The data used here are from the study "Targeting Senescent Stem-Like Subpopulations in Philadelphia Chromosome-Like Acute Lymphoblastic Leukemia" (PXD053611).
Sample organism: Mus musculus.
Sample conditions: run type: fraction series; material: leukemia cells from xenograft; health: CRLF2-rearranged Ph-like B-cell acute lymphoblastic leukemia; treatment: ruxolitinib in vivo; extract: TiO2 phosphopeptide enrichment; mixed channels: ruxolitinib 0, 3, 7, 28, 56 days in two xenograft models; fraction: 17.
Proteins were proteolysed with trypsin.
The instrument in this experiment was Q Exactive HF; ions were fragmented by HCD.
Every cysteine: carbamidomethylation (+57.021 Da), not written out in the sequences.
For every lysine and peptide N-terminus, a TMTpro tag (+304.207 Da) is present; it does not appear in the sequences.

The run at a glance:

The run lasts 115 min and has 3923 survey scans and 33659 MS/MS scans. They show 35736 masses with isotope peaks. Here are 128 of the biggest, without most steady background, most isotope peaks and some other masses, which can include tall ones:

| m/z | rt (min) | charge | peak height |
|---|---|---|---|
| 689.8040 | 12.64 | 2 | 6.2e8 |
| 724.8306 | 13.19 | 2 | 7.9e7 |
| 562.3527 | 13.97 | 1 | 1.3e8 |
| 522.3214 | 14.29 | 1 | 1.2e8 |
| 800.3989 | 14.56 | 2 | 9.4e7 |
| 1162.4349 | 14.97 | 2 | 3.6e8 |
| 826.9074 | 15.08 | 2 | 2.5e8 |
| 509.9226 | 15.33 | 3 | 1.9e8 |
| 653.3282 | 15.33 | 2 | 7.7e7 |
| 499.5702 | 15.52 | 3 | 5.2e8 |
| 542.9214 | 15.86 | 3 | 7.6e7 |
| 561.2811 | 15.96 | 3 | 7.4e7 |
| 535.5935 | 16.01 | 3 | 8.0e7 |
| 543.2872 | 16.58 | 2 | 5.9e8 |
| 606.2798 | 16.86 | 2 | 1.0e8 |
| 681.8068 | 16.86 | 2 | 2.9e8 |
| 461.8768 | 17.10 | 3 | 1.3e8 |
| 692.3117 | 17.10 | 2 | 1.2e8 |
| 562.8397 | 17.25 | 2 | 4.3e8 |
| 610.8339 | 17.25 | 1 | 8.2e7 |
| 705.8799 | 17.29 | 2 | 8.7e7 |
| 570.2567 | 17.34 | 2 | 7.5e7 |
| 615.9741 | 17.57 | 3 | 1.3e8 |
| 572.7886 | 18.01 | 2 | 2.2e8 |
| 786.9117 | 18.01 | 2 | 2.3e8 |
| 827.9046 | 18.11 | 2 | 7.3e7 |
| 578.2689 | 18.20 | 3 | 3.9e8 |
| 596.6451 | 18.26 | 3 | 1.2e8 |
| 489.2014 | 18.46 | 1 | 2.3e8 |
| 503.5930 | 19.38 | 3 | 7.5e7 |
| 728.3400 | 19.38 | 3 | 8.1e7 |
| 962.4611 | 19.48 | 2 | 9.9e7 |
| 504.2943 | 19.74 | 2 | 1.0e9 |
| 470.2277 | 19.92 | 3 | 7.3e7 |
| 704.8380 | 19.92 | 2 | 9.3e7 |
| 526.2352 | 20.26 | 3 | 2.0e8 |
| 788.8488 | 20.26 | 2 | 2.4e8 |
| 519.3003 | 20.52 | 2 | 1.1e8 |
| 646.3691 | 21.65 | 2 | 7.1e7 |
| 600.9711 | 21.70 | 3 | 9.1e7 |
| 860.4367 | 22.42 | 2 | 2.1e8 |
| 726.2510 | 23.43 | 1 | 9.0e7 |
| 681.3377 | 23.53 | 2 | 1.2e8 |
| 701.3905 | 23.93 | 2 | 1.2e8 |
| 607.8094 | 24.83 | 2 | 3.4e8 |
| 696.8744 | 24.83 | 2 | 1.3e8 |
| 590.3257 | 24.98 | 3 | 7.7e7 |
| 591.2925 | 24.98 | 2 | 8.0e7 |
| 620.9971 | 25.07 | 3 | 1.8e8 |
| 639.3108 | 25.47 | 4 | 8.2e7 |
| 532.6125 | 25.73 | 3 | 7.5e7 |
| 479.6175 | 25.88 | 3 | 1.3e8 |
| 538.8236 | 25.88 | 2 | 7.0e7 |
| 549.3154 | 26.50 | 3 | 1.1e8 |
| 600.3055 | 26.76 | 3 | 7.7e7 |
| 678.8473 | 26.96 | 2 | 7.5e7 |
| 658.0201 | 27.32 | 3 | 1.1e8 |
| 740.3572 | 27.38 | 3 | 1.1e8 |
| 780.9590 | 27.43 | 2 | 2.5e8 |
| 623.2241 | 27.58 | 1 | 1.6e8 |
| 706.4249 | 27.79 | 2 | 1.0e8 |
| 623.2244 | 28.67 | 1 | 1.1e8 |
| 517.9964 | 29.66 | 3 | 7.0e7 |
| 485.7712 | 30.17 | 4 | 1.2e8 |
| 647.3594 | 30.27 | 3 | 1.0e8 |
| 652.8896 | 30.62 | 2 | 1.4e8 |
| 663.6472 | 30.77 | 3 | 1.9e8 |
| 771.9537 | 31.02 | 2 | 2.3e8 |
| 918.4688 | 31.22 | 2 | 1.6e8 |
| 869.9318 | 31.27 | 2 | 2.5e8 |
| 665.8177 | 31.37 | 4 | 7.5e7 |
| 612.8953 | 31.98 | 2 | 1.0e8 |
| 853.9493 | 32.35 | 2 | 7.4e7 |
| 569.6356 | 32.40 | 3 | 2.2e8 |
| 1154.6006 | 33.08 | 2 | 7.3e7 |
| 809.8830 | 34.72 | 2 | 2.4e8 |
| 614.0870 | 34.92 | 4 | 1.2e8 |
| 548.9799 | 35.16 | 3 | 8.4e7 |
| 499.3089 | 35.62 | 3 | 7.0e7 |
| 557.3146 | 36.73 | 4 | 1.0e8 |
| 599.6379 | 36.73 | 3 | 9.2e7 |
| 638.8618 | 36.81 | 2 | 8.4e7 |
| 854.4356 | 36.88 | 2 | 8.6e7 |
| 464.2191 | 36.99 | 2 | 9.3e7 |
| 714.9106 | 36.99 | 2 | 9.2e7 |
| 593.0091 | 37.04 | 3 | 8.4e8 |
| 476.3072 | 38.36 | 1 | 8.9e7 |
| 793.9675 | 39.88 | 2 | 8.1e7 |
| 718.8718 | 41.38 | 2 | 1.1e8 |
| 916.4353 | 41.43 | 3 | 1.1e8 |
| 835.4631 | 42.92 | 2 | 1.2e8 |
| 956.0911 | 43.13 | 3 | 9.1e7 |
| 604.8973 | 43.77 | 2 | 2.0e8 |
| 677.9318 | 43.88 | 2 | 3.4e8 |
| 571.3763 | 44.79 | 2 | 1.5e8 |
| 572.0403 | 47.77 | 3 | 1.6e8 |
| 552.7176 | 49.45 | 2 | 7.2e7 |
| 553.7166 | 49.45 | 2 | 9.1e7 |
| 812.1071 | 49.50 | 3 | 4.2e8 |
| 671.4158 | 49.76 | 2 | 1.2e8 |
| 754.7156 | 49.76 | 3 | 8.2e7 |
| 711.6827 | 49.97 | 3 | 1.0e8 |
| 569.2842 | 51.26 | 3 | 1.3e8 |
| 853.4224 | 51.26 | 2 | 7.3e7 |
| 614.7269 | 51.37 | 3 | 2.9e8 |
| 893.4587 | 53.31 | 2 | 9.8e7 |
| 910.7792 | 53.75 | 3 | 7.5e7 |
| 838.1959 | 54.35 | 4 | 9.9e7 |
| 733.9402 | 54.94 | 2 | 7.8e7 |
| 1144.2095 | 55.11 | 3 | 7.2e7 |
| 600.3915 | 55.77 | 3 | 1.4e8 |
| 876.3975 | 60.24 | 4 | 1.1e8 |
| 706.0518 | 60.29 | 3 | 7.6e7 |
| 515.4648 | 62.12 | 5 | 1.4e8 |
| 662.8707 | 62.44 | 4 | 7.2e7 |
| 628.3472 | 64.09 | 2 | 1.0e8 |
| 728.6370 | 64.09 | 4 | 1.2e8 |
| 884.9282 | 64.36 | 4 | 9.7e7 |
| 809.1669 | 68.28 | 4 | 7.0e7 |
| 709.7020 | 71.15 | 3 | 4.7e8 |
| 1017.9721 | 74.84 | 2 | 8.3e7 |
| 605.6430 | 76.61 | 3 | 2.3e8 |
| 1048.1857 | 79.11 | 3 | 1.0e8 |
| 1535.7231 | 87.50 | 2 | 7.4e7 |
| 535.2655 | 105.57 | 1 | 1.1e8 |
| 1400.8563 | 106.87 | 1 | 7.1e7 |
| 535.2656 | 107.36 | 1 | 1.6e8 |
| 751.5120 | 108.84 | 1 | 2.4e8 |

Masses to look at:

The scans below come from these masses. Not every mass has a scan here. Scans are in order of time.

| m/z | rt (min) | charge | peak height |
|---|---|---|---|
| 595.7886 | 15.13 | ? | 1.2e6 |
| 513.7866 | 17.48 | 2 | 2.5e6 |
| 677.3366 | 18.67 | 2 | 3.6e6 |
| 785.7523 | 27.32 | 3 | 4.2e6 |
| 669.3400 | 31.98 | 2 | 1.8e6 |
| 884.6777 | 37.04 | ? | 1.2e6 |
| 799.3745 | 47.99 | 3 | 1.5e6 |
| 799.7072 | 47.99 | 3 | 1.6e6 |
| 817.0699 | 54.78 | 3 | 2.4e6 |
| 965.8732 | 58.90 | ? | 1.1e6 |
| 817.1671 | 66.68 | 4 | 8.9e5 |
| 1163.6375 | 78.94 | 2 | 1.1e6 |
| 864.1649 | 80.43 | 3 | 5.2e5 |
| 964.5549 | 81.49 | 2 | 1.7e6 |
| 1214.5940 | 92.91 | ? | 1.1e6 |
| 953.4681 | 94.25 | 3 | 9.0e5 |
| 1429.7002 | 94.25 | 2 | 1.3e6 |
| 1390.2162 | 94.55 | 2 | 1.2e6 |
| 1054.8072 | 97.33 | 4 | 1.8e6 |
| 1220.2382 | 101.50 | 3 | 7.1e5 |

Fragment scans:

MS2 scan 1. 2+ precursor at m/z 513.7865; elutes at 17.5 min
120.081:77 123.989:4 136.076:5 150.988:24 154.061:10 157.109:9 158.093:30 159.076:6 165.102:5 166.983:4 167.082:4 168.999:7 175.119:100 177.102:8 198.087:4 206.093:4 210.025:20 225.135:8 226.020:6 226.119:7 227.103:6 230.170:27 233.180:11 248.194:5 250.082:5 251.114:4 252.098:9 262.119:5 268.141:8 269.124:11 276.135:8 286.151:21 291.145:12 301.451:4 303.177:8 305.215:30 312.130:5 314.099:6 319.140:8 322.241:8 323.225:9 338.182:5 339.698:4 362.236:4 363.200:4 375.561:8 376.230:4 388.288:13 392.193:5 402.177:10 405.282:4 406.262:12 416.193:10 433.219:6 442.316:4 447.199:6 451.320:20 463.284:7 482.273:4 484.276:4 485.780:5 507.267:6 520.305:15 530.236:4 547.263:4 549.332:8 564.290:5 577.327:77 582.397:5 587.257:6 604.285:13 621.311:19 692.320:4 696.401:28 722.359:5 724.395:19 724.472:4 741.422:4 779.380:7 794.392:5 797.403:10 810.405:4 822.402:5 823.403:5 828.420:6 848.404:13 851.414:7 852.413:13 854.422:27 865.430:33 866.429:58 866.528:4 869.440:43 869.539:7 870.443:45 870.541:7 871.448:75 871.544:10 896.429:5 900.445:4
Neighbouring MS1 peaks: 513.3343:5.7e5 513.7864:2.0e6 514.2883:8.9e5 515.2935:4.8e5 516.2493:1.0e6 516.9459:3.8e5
Shortlist:
#1 TGGGFQR | 0.99
Explained peaks: 175.119 = y_1, 577.327 = b_4, 120.081 = imm. F, 158.093 = y_1-NH3, 305.215 = intact tag, 696.401 = a_5, 286.151 = y_2-NH3, 724.395 = b_5, 621.311 = y_6, 520.305 = b_3, 604.285 = y_6-NH3, 406.262 = b_1, 157.109 = y_1-H2O, 303.177 = y_2, 319.140 = int GGGF, 549.332 = a_4, 463.284 = b_2, 433.219 = y_3-NH3, 507.267 = y_4, 564.290 = y_5, 262.119 = int GGF, 547.263 = y_5-NH3

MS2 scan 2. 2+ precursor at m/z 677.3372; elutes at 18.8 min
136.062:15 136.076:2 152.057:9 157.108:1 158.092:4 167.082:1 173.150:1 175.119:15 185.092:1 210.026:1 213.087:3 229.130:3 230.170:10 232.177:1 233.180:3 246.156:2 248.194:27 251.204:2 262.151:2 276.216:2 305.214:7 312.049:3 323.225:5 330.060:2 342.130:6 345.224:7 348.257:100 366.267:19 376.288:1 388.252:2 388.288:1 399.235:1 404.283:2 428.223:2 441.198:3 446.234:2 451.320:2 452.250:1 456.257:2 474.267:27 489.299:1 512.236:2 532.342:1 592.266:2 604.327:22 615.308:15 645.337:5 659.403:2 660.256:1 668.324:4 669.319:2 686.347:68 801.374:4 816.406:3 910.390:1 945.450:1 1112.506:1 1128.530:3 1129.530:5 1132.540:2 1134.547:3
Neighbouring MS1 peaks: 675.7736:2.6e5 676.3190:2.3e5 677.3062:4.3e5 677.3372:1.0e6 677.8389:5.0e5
Shortlist:
#1 M[Oxidation]TDPDEVAR | 0.99
Explained peaks: 686.347 = y_6, 474.267 = y_4, 604.327 = b_3-CH4SO, 175.119 = y_1, 345.224 = y_3, 305.214 = intact tag, 342.130 = int PDE, 645.337 = p-CH4SO^2+, 801.374 = y_7, 668.324 = b_3, 158.092 = y_1-NH3, 816.406 = b_5-CH4SO, 441.198 = int PDEV, 229.130 = y_2-NH3, 669.319 = y_6-NH3, 456.257 = y_4-H2O, 512.236 = int PDEVA, 246.156 = y_2, 945.450 = b_6-CH4SO, 157.108 = y_1-H2O, 489.299 = b_2-CH4SO, 452.250 = b_1

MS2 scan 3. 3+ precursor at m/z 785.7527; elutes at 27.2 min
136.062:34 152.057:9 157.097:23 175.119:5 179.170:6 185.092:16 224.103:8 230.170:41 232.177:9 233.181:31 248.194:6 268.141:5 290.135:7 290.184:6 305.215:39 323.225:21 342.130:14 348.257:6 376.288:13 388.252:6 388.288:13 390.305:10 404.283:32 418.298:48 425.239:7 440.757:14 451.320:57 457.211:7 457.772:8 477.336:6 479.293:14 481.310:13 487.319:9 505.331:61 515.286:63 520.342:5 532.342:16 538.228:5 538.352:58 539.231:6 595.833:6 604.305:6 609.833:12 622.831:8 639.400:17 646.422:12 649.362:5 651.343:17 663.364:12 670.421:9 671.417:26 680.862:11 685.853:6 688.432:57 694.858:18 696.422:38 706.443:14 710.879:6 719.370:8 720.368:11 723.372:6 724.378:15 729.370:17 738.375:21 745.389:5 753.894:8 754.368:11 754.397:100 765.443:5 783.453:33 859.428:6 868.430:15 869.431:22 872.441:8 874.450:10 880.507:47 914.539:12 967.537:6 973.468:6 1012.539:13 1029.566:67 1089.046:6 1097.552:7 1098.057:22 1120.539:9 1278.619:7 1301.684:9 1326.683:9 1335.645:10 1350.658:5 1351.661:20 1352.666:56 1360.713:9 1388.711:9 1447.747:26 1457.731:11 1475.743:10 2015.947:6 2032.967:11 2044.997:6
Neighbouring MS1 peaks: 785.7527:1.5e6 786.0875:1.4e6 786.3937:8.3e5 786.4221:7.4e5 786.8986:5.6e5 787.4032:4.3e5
Shortlist:
#1 VQRPEDASGGSSPSGTSK | 0.99
Explained peaks: 1029.566 = b_6, 515.286 = b_6^2+, 538.352 = y_2, 451.320 = y_1, 880.507 = y_6, 305.215 = intact tag, 696.422 = y_4, 783.453 = y_5, 404.283 = b_1, 671.417 = b_3-NH3, 1447.747 = a_12, 157.097 = int SP-CO, 738.375 = b_12^2+, 694.858 = b_11^2+, 651.343 = b_10^2+, 729.370 = b_12-H2O^2+, 639.400 = y_3, 532.342 = b_2, 185.092 = int SP, 440.757 = y_6^2+, 342.130 = int PED, 1012.539 = b_6-NH3, 376.288 = a_1, 914.539 = b_5, 1457.731 = b_12-H2O, 1475.743 = b_12, 1326.683 = y_12, 1360.713 = a_11, 1388.711 = b_11, 1301.684 = b_10, 457.772 = b_5^2+, 622.831 = b_9^2+, 967.537 = y_7, 685.853 = b_11-H2O^2+, 520.342 = y_2-H2O, 765.443 = y_5-H2O

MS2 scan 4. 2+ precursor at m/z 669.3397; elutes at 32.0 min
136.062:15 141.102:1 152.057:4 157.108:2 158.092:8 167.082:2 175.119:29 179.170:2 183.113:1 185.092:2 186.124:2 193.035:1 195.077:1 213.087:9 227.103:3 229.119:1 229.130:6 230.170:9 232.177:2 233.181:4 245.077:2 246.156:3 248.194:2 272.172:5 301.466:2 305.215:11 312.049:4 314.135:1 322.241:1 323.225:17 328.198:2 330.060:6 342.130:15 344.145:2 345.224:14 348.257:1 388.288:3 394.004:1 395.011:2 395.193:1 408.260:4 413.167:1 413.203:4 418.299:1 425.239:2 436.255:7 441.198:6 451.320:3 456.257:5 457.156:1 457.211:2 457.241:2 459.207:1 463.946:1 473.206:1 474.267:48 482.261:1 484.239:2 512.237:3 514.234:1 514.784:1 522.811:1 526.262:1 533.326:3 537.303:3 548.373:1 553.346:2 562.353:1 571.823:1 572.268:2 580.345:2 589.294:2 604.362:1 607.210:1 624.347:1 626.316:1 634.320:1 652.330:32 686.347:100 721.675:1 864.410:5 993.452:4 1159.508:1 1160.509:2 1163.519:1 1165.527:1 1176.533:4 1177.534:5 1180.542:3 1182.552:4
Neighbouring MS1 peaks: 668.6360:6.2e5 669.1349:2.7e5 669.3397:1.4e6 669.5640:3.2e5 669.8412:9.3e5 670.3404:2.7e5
Against scan 2, the neutral mass is about 16.00 Da lighter. Shared peaks include that scan's y_1, y_2, y_3, y_4 and y_6. Moved by the same mass: scan 2's b_1 to 436.255, b_3 to 652.330.
Shortlist:
#1 MTDPDEVAR | 0.99
Explained peaks: 686.347 = y_6, 474.267 = y_4, 652.330 = b_3, 175.119 = y_1, 342.130 = int PDE, 345.224 = y_3, 305.215 = intact tag, 213.087 = int DP, 158.092 = y_1-NH3, 436.255 = b_1, 441.198 = int PDEV, 229.130 = y_2-NH3, 864.410 = b_5, 456.257 = y_4-H2O, 408.260 = a_1, 993.452 = b_6, 537.303 = b_2, 512.237 = int PDEVA, 246.156 = y_2, 157.108 = y_1-H2O, 185.092 = int DP-CO, 245.077 = int DE, 344.145 = int DEV, 572.268 = y_5-NH3, 328.198 = y_3-NH3, 589.294 = y_5, 457.241 = y_4-NH3, 229.119 = int EV, 634.320 = b_3-H2O, 314.135 = int TDP, 457.156 = int DPDE

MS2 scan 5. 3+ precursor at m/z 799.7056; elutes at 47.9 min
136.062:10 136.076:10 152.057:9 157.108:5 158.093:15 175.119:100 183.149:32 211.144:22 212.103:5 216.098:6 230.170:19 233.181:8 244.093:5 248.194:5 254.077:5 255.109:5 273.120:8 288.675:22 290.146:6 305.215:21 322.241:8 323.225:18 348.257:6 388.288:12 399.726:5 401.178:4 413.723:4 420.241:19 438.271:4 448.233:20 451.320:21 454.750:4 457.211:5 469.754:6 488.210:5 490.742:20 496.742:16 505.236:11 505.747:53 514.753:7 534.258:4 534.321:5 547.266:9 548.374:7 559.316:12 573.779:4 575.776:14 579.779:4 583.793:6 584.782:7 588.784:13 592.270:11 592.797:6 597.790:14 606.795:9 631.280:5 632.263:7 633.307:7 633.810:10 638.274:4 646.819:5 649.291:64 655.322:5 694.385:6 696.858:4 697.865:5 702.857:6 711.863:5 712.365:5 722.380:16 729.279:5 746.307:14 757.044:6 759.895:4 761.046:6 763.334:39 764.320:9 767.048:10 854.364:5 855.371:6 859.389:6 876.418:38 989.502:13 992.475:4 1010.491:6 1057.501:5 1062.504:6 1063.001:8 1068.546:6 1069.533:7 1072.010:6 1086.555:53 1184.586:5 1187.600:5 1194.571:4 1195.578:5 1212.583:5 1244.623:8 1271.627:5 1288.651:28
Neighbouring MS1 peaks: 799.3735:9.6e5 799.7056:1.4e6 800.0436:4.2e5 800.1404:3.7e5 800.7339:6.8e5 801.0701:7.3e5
Shortlist:
#1 DRYSS[Phospho]DTTPLLNGSSQDR isolated at M+1 | 0.90
#2 DRYS[Phospho]SDTTPLLNGSSQDR isolated at M+1 | 0.05
The fragments leave the site open.
Explained peaks for the first candidate: 175.119 = y_1, 649.291 = y_6, 505.747 = b_6-H3PO4^2+, 1086.555 = y_10, 763.334 = y_7, 876.418 = y_8, 183.149 = int PL-CO, 1288.651 = y_12, 288.675 = b_2^2+, 211.144 = int PL, 305.215 = intact tag, 448.233 = b_5-H3PO4^2+, 420.241 = b_1, 722.380 = b_3-NH3, 158.093 = y_1-NH3, 746.307 = y_7-NH3, 989.502 = y_9, 559.316 = b_2-NH3, 505.236 = y_4, 592.270 = y_5, 136.076 = imm. Y, 606.795 = b_8-H3PO4^2+, 1063.001 = b_17-H3PO4^2+ 13C, 273.120 = y_2-NH3, 632.263 = y_6-NH3, 1069.533 = y_10-NH3, 1010.491 = b_6-H3PO4, 859.389 = y_8-NH3, 290.146 = y_2, 216.098 = int SQ, 1062.504 = b_17-H3PO4^2+, 1068.546 = y_10-H2O, 157.108 = y_1-H2O, 712.365 = b_10-H3PO4^2+ 13C, 488.210 = y_4-NH3, 244.093 = int QD, 655.322 = b_9-H3PO4^2+, 1271.627 = y_12-NH3, 1212.583 = b_8-H3PO4, 631.280 = y_6-H2O, 711.863 = b_10-H3PO4^2+, 1187.600 = y_11, 438.271 = int PLLN, 401.178 = y_3-NH3, 413.723 = b_4^2+

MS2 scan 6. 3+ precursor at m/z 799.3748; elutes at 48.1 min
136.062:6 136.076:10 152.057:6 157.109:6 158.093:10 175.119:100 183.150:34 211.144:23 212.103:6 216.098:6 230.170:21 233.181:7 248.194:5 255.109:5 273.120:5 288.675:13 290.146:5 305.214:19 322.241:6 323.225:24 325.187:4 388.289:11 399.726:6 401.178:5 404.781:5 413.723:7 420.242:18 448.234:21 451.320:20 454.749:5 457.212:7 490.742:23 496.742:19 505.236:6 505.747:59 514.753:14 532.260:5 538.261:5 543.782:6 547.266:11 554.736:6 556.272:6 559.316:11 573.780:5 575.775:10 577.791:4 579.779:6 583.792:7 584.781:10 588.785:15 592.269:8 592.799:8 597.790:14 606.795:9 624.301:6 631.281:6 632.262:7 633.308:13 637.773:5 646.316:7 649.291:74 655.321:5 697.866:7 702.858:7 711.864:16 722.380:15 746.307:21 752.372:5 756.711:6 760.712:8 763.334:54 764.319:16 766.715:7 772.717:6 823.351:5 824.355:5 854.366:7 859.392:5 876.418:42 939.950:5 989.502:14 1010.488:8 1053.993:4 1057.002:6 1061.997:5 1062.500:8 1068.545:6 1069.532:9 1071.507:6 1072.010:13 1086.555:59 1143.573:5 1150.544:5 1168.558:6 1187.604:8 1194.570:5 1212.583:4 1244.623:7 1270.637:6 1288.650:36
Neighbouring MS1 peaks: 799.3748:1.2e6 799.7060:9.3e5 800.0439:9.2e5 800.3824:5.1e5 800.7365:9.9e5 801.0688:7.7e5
Shortlist:
#1 DRYSS[Phospho]DTTPLLNGSSQDR | 0.90
#2 DRYS[Phospho]SDTTPLLNGSSQDR | 0.10
The fragments leave the site open.
Explained peaks for the first candidate: 175.119 = y_1, 649.291 = y_6, 505.747 = b_6-H3PO4^2+, 1086.555 = y_10, 763.334 = y_7, 876.418 = y_8, 1288.650 = y_12, 183.150 = int PL-CO, 211.144 = int PL, 448.234 = b_5-H3PO4^2+, 746.307 = y_7-NH3, 305.214 = intact tag, 420.242 = b_1, 711.864 = b_10-H3PO4^2+, 722.380 = b_3-NH3, 989.502 = y_9, 288.675 = b_2^2+, 559.316 = b_2-NH3, 136.076 = imm. Y, 158.093 = y_1-NH3, 1069.532 = y_10-NH3, 606.795 = b_8-H3PO4^2+, 1010.488 = b_6-H3PO4, 1187.604 = y_11, 592.269 = y_5, 413.723 = b_4^2+, 632.262 = y_6-NH3, 766.715 = p-H3PO4^3+, 505.236 = y_4, 631.281 = y_6-H2O, 556.272 = b_7-H3PO4^2+, 543.782 = y_10^2+, 1068.545 = y_10-H2O, 554.736 = b_6^2+, 157.109 = y_1-H2O, 1270.637 = y_12-H2O, 216.098 = int SQ, 939.950 = y_17-H3PO4^2+, 401.178 = y_3-NH3, 859.392 = y_8-NH3, 273.120 = y_2-NH3, 290.146 = y_2, 655.321 = b_9-H3PO4^2+, 1212.583 = b_8-H3PO4, 1053.993 = b_16^2+

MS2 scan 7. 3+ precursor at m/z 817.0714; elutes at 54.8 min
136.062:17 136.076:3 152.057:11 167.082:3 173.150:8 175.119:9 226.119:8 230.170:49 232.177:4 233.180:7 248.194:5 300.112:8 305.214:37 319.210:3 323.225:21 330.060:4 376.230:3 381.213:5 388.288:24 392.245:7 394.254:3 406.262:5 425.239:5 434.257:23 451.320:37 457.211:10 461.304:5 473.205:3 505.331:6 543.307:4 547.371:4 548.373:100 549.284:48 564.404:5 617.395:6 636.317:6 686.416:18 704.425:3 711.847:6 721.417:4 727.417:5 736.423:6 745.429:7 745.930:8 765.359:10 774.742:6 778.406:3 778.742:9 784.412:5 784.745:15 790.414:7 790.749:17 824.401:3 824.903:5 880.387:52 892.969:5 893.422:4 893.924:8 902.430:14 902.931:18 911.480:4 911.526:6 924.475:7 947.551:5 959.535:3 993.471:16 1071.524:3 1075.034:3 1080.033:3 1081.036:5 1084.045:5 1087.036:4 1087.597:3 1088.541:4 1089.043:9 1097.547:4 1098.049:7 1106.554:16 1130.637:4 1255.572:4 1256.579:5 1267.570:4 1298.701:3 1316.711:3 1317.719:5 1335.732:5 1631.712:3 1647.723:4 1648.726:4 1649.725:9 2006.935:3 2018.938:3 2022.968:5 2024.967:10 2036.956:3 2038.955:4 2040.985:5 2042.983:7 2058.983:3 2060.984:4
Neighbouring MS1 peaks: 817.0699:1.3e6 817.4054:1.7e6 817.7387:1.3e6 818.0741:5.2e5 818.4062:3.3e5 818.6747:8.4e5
Shortlist:
#1 EDSEDLLCRPQSS[Phospho]PK | 0.90
#2 EDSEDLLCRPQS[Phospho]SPK | 0.10
The fragments leave the site open.
Explained peaks for the first candidate: 548.373 = y_2, 880.387 = b_5, 549.284 = b_2, 451.320 = y_1, 305.214 = intact tag, 434.257 = b_1, 902.931 = b_13-H3PO4^2+ 13C, 993.471 = b_6, 1106.554 = b_7, 902.430 = b_13-H3PO4^2+, 765.359 = b_4, 711.847 = b_9^2+, 636.317 = b_3, 617.395 = y_3-H3PO4, 736.423 = y_10-H3PO4^2+, 406.262 = a_1, 824.903 = b_11^2+ 13C, 784.412 = p-H3PO4^3+, 1088.541 = b_7-H2O, 543.307 = int LLCR, 824.401 = b_11^2+, 704.425 = y_4-H3PO4

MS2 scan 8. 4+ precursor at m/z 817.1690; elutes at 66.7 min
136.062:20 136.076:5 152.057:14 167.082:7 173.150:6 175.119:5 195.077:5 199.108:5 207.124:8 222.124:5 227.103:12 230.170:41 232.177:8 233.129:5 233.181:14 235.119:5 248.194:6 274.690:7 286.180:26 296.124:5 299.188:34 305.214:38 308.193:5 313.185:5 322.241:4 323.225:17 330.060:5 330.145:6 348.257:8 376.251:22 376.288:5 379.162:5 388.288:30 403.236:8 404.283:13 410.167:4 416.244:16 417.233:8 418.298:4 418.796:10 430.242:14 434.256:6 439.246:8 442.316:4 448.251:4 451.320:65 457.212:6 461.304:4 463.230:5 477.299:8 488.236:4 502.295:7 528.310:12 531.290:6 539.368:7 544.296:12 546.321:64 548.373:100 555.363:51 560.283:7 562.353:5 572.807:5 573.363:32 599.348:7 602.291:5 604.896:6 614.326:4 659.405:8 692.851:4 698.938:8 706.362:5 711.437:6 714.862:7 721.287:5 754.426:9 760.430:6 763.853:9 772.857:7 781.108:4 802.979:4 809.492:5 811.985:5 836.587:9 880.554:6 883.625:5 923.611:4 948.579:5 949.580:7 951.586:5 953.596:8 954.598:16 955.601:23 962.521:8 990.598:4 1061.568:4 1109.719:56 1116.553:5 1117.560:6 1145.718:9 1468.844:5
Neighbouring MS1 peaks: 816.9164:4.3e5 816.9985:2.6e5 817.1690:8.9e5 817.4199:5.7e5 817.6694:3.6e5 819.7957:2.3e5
Shortlist:
#1 ATS[Phospho]PPHLDGTS[Phospho]NPESTVPEKK isolated at M+1 | 0.55
#2 ATS[Phospho]PPHLDGT[Phospho]SNPESTVPEKK isolated at M+1 | 0.40
The fragments leave the site open.
Explained peaks for the first candidate: 451.320 = y_1, 546.321 = b_3-H3PO4, 1109.719 = y_4, 555.363 = y_4^2+, 305.214 = intact tag, 376.251 = b_1, 698.938 = y_7^2+, 439.246 = b_6-H3PO4^2+, 659.405 = int PEK, 348.257 = a_1, 477.299 = b_2, 560.283 = int PPHLD, 772.857 = b_12-H3PO4^2+, 604.896 = y_5^2+, 463.230 = int PHLD, 811.985 = y_9^2+, 602.291 = b_8^2+, 883.625 = y_2, 442.316 = y_2^2+, 488.236 = b_6^2+, 802.979 = y_9-H2O^2+

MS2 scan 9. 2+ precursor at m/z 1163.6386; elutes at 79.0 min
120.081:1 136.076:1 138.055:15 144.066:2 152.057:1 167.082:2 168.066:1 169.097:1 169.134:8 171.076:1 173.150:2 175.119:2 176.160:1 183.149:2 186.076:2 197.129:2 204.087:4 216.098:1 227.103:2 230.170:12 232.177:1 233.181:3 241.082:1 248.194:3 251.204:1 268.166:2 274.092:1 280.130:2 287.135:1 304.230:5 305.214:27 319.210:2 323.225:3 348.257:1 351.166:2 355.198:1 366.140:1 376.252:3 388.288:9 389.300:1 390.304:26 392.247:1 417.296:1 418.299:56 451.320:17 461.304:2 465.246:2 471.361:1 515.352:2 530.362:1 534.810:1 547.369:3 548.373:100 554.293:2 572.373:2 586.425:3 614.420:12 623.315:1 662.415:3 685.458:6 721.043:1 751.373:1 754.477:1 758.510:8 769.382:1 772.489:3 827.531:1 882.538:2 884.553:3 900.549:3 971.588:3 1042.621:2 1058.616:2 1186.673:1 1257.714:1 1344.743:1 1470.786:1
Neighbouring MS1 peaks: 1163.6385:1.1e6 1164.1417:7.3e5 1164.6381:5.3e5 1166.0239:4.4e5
Shortlist:
#1 LPVASQASQGTGS[Phospho]PIPK | 0.99
Explained peaks: 548.373 = y_2, 418.299 = b_1, 305.214 = intact tag, 390.304 = a_1, 451.320 = y_1, 614.420 = b_3, 758.510 = y_4, 169.134 = int PV-CO, 685.458 = b_4, 772.489 = b_5, 900.549 = b_6, 971.588 = b_7, 586.425 = a_3, 884.553 = y_6-H3PO4, 1058.616 = b_8, 268.166 = int PVA, 882.538 = b_6-H2O, 515.352 = b_2, 1042.621 = y_8-H3PO4, 197.129 = int PV, 554.293 = int PVASQA, 530.362 = y_2-H2O, 355.198 = int PVAS, 216.098 = int SQ, 1186.673 = b_9, 1344.743 = b_11, 1470.786 = b_13-H3PO4, 1257.714 = y_10-H3PO4, 827.531 = y_5-H3PO4, 287.135 = int ASQ, 754.477 = b_5-H2O, 769.382 = y_12-NH3^2+

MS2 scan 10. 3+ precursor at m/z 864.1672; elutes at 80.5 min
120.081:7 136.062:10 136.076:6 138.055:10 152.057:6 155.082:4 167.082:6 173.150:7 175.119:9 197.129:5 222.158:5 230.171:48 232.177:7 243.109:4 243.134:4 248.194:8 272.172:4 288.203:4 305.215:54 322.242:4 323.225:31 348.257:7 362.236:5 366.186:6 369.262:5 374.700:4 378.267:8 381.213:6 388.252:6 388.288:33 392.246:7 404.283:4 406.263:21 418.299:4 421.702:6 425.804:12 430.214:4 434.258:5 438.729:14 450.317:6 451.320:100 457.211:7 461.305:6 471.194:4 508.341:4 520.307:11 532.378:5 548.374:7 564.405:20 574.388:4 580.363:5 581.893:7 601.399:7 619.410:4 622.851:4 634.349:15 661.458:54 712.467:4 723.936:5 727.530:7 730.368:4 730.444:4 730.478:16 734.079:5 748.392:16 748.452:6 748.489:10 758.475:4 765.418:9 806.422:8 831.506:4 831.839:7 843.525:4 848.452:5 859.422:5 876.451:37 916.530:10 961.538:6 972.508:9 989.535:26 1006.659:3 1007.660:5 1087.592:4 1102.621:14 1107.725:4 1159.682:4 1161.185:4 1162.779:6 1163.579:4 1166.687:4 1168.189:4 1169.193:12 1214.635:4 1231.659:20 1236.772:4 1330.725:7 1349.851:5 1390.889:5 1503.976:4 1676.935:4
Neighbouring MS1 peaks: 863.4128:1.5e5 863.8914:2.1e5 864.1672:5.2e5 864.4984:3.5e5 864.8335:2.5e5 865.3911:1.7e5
Shortlist:
#1 TNNNQILEVKS[Phospho]PIK | 0.99
Explained peaks: 451.320 = y_1, 305.215 = intact tag, 661.458 = y_3, 876.451 = b_5, 989.535 = b_6, 406.263 = b_1, 1231.659 = b_8, 564.405 = y_2, 730.478 = y_4-H3PO4, 748.392 = b_4, 634.349 = b_3, 1102.621 = b_7, 520.307 = b_2, 916.530 = b_11-H3PO4^2+, 972.508 = b_6-NH3, 378.267 = a_1, 581.893 = y_5-H3PO4^2+, 831.839 = p-H3PO4^3+ 13C, 1330.725 = b_9, 1162.779 = y_5-H3PO4, 961.538 = a_6, 848.452 = a_5, 1390.889 = y_7-H3PO4, 532.378 = int VK, 859.422 = b_5-NH3, 1214.635 = b_8-NH3, 1503.976 = y_8-H3PO4, 243.109 = int NQ, 471.194 = int NNNQ, 831.506 = p-H3PO4^3+, 243.134 = int LE

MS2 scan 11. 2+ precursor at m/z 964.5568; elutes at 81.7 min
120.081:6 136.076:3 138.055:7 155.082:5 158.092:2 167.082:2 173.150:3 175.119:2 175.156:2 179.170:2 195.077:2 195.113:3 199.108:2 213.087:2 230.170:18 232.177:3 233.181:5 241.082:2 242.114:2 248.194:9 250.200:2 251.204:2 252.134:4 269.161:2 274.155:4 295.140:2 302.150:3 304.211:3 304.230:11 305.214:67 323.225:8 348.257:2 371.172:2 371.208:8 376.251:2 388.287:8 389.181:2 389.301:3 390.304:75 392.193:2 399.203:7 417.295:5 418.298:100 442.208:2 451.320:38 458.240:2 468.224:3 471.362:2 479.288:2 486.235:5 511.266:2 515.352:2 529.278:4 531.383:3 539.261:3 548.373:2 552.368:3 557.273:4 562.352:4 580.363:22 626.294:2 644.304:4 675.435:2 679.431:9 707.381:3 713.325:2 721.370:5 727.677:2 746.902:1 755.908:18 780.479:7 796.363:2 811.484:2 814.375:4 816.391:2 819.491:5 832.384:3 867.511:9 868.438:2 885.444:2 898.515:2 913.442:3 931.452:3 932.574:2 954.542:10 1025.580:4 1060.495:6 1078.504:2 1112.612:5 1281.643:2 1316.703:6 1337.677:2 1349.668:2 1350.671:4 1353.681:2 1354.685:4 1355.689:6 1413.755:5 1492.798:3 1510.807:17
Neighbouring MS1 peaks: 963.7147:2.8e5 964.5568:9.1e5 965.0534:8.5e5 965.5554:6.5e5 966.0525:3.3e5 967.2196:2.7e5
Shortlist:
#1 LPPGFSASSTVEK | 0.99
Explained peaks: 418.298 = b_1, 390.304 = a_1, 305.214 = intact tag, 451.320 = y_1, 580.363 = y_2, 755.908 = y_12^2+, 1510.807 = y_12, 954.542 = y_6, 679.431 = y_3, 867.511 = y_5, 780.479 = y_4, 399.203 = int PPGF, 120.081 = imm. F, 1316.703 = y_10, 1112.612 = y_8, 155.082 = int PG, 486.235 = int PPGFS, 1413.755 = y_11, 562.352 = y_2-H2O, 557.273 = int PPGFSA, 1025.580 = y_7, 252.134 = int PPG, 302.150 = int PGF, 1492.798 = y_12-H2O, 707.381 = y_11^2+, 195.113 = int PP, 515.352 = b_2, 389.181 = int PGFS, 746.902 = y_12-H2O^2+

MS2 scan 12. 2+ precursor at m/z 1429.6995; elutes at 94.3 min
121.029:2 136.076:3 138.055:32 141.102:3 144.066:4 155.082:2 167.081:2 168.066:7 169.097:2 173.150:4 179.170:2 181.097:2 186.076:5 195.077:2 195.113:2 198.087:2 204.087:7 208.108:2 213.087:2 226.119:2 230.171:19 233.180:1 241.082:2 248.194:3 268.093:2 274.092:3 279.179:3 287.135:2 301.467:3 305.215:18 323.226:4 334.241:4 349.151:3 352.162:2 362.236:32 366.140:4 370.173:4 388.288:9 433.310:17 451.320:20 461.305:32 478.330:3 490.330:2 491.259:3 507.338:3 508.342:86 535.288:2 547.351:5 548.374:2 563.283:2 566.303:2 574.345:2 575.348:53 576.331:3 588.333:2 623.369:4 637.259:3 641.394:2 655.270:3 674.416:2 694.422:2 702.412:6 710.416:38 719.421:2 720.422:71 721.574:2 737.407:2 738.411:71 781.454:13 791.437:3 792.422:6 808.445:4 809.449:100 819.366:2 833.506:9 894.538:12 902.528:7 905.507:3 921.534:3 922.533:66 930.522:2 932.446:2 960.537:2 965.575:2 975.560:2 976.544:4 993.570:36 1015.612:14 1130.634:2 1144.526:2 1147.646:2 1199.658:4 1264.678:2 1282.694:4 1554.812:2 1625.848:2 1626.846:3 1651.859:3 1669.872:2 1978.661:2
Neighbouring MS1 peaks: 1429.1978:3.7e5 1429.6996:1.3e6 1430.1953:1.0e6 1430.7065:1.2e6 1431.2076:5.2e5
Shortlist:
#1 GVNYALAPGS[Phospho]QTSDLS[Phospho]LPDGK | 0.65
#2 GVNYALAPGSQTS[Phospho]DLS[Phospho]LPDGK | 0.15
#3 GVNYALAPGSQT[Phospho]SDLS[Phospho]LPDGK | 0.15
The fragments leave the site open.
Explained peaks for the first candidate: 809.449 = b_5, 508.342 = y_2, 720.422 = y_4, 738.411 = b_4, 922.533 = b_6, 575.348 = b_3, 710.416 = a_4, 993.570 = b_7, 362.236 = b_1, 461.305 = b_2, 451.320 = y_1, 305.215 = intact tag, 433.310 = a_2, 1015.612 = y_7-H3PO4, 781.454 = a_5, 894.538 = a_6, 833.506 = y_5, 902.528 = y_6-H3PO4, 792.422 = b_5-NH3, 702.412 = y_4-H2O, 547.351 = a_3, 334.241 = a_1, 623.369 = y_3, 976.544 = b_7-NH3, 791.437 = b_5-H2O, 905.507 = b_6-NH3, 136.076 = imm. Y, 141.102 = int AP-CO, 349.151 = int NYA, 155.082 = int PG, 226.119 = int APG, 965.575 = a_7, 975.560 = b_7-H2O, 1147.646 = b_9, 490.330 = y_2-H2O, 213.087 = int PD, 169.097 = int AP

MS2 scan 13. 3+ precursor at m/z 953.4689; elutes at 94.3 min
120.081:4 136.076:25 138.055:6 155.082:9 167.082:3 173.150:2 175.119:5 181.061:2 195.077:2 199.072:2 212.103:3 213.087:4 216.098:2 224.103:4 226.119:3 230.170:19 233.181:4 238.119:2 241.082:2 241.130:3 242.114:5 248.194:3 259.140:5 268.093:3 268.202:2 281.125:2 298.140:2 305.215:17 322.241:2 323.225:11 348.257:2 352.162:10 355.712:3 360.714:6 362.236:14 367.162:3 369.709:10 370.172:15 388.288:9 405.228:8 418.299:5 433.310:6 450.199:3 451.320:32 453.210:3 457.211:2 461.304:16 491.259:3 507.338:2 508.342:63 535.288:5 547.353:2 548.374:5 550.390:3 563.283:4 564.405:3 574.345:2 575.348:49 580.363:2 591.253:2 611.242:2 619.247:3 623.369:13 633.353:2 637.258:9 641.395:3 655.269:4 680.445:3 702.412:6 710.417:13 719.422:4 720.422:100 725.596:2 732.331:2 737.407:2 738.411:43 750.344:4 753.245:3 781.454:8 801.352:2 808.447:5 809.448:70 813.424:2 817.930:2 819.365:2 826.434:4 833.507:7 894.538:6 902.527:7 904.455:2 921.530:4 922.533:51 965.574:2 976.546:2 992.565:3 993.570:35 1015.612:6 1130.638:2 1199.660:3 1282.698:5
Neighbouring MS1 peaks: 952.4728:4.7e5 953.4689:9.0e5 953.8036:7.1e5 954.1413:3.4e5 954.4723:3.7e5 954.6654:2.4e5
Shortlist:
#1 GVNYALAPGS[Phospho]QTSDLS[Phospho]LPDGK | 0.50
#2 GVNYALAPGSQTS[Phospho]DLS[Phospho]LPDGK | 0.30
#3 GVNYALAPGSQT[Phospho]SDLS[Phospho]LPDGK | 0.15
The fragments leave the site open.
Explained peaks for the first candidate: 720.422 = y_4, 809.448 = b_5, 508.342 = y_2, 922.533 = b_6, 575.348 = b_3, 738.411 = b_4, 993.570 = b_7, 451.320 = y_1, 136.076 = imm. Y, 305.215 = intact tag, 461.304 = b_2, 362.236 = b_1, 710.417 = a_4, 623.369 = y_3, 155.082 = int PG, 781.454 = a_5, 902.527 = y_6-H3PO4, 833.507 = y_5, 702.412 = y_4-H2O, 1015.612 = y_7-H3PO4, 894.538 = a_6, 360.714 = y_4^2+, 433.310 = a_2, 213.087 = int PD, 226.119 = int APG, 965.574 = a_7, 976.546 = b_7-NH3, 547.353 = a_3

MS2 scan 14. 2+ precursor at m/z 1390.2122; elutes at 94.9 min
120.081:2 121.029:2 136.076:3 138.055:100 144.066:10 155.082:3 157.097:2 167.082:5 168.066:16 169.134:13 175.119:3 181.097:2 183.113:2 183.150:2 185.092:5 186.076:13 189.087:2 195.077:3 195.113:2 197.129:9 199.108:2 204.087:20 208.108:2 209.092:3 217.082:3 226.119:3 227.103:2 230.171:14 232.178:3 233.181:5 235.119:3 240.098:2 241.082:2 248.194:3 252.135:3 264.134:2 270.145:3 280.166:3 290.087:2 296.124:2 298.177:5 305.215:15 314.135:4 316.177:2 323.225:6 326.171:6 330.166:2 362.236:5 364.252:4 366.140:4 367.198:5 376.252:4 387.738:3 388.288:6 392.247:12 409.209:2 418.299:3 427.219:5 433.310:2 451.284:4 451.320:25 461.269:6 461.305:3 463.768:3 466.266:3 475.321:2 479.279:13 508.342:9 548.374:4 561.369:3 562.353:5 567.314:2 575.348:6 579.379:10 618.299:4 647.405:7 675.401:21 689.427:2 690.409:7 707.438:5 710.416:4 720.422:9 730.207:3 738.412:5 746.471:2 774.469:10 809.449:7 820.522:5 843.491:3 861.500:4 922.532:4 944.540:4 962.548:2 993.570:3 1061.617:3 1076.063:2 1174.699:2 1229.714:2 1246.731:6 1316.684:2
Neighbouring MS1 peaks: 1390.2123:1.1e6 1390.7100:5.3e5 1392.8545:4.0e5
Shortlist:
#1 GVNYALAPGSQTSDLS[Phospho]LPDGK isolated at M+1 | 0.35
#2 GVNYALAPGSQTS[Phospho]DLSLPDGK isolated at M+1 | 0.25
#3 GVNYALAPGSQT[Phospho]SDLSLPDGK isolated at M+1 | 0.15
#4 GVNYALAPGS[Phospho]QTSDLSLPDGK isolated at M+1 | 0.10
The fragments leave the site open.
Explained peaks for the first candidate: 451.320 = y_1, 305.215 = intact tag, 508.342 = y_2, 720.422 = y_4, 809.449 = b_5, 575.348 = b_3, 738.412 = b_4, 362.236 = b_1, 922.532 = b_6, 710.416 = a_4, 136.076 = imm. Y, 461.305 = b_2, 993.570 = b_7, 433.310 = a_2

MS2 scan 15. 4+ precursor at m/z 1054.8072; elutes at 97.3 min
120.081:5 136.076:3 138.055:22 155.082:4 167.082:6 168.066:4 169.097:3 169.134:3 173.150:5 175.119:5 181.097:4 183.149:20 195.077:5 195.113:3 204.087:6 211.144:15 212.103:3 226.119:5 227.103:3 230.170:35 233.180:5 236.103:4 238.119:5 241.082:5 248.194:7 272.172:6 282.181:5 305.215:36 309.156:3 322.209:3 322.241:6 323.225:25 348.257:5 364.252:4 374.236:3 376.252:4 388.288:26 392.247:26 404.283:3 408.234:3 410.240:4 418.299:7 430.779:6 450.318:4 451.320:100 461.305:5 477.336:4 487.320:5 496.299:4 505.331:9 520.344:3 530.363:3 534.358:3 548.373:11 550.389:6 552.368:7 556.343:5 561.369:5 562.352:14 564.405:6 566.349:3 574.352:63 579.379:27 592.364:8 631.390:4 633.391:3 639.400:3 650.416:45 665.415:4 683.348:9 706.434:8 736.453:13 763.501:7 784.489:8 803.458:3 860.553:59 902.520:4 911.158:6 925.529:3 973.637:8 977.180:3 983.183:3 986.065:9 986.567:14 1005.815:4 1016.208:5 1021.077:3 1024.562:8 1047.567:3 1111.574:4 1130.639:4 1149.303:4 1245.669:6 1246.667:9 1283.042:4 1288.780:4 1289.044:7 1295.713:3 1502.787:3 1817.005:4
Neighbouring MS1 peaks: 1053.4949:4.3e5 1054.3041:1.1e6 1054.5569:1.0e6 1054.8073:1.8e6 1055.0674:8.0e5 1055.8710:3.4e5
Shortlist:
#1 SLS[Phospho]PLSGTTDTKAES[Phospho]PAGRVSDESVLPLAQK isolated at M+2 | 0.80
#2 SLSPLS[Phospho]GTTDTKAES[Phospho]PAGRVSDESVLPLAQK isolated at M+2 | 0.10
The fragments leave the site open.
Explained peaks for the first candidate: 451.320 = y_1, 574.352 = b_3-H3PO4, 860.553 = y_5, 650.416 = y_3, 305.215 = intact tag, 579.379 = y_2, 392.247 = b_1, 183.149 = int PL-CO, 211.144 = int PL, 986.567 = y_16^2+ 13C, 562.352 = y_2-NH3, 986.065 = y_16^2+, 505.331 = b_2, 1246.667 = b_10-H3PO4 13C, 973.637 = y_6, 784.489 = b_5-H3PO4, 763.501 = y_4, 1245.669 = b_10-H3PO4, 430.779 = y_5^2+, 561.369 = y_2-H2O, 282.181 = int PLA, 226.119 = int PAG, 487.320 = y_6^2+, 364.252 = a_1, 410.240 = int PLAQ, 477.336 = a_2, 1288.780 = y_9, 1111.574 = y_26^3+, 1130.639 = b_9-H3PO4, 169.097 = int PA, 633.391 = y_3-NH3, 925.529 = b_13-H3PO4^2+, 534.358 = int TK

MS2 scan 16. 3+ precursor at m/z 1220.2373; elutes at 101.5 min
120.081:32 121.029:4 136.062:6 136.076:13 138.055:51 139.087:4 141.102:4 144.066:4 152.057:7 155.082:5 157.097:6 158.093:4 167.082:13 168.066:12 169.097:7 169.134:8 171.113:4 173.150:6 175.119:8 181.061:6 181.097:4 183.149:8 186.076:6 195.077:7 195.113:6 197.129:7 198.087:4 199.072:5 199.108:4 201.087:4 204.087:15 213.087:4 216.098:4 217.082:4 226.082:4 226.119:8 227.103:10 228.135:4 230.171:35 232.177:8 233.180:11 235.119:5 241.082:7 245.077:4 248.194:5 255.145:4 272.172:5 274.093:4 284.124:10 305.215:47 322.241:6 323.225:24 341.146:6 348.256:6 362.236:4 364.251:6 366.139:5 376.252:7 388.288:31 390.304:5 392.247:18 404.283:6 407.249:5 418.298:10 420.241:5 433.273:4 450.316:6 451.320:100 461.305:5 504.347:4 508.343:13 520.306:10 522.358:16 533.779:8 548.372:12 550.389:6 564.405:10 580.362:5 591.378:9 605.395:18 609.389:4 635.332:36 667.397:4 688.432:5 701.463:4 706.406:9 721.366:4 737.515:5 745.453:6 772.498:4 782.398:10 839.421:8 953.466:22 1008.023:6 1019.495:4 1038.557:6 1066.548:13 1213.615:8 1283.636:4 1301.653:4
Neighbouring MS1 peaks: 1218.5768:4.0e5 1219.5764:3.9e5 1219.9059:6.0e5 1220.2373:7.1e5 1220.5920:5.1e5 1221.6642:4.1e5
Shortlist:
#1 SQDFGNLFSFPSYSQKS[Phospho]EDDS[Phospho]AK isolated at M+2 | 0.15
#2 SQDFGNLFSFPSY[Phospho]SQKSEDDS[Phospho]AK isolated at M+2 | 0.10
#3 SQDFGNLFSFPSYS[Phospho]QKSEDDS[Phospho]AK isolated at M+2 | 0.10
#4 SQDFGNLFSFPS[Phospho]YSQKSEDDS[Phospho]AK isolated at M+2 | 0.10
The fragments leave the site open.
Explained peaks for the first candidate: 451.320 = y_1, 305.215 = intact tag, 635.332 = b_3, 120.081 = imm. F, 953.466 = b_6, 392.247 = b_1, 522.358 = y_2, 1066.548 = b_7, 136.076 = imm. Y, 520.306 = b_2, 782.398 = b_4, 591.378 = y_3-H3PO4, 706.406 = y_4-H3PO4, 839.421 = b_5, 1213.615 = b_8, 1038.557 = a_7, 364.251 = a_1, 504.347 = y_2-H2O

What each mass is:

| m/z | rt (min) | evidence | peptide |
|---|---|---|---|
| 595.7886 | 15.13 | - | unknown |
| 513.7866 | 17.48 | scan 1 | TGGGFQR |
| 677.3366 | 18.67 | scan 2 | M[Oxidation]TDPDEVAR |
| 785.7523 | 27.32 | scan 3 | VQRPEDASGGSSPSGTSK |
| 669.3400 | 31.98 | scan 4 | MTDPDEVAR |
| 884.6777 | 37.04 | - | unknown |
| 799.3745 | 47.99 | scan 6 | DRYSS[Phospho]DTTPLLNGSSQDR (site uncertain) |
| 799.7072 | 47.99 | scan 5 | DRYSS[Phospho]DTTPLLNGSSQDR isolated at M+1 (site uncertain) |
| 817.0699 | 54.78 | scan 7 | EDSEDLLCRPQSS[Phospho]PK (site uncertain) |
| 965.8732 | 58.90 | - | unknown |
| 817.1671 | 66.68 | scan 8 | ATS[Phospho]PPHLDGTS[Phospho]NPESTVPEKK isolated at M+1 (site uncertain) |
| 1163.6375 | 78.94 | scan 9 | LPVASQASQGTGS[Phospho]PIPK |
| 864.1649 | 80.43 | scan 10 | TNNNQILEVKS[Phospho]PIK |
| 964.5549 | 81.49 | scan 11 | LPPGFSASSTVEK |
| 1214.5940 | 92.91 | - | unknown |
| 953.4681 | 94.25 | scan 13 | GVNYALAPGS[Phospho]QTSDLS[Phospho]LPDGK (site uncertain) |
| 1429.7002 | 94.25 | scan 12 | GVNYALAPGS[Phospho]QTSDLS[Phospho]LPDGK (site uncertain) |
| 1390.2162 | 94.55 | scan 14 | GVNYALAPGSQTSDLS[Phospho]LPDGK isolated at M+1 (site uncertain) |
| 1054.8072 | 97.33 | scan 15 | SLS[Phospho]PLSGTTDTKAES[Phospho]PAGRVSDESVLPLAQK isolated at M+2 (site uncertain) |
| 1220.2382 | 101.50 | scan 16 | SQDFGNLFSFPSYSQKS[Phospho]EDDS[Phospho]AK isolated at M+2 (only a guess) |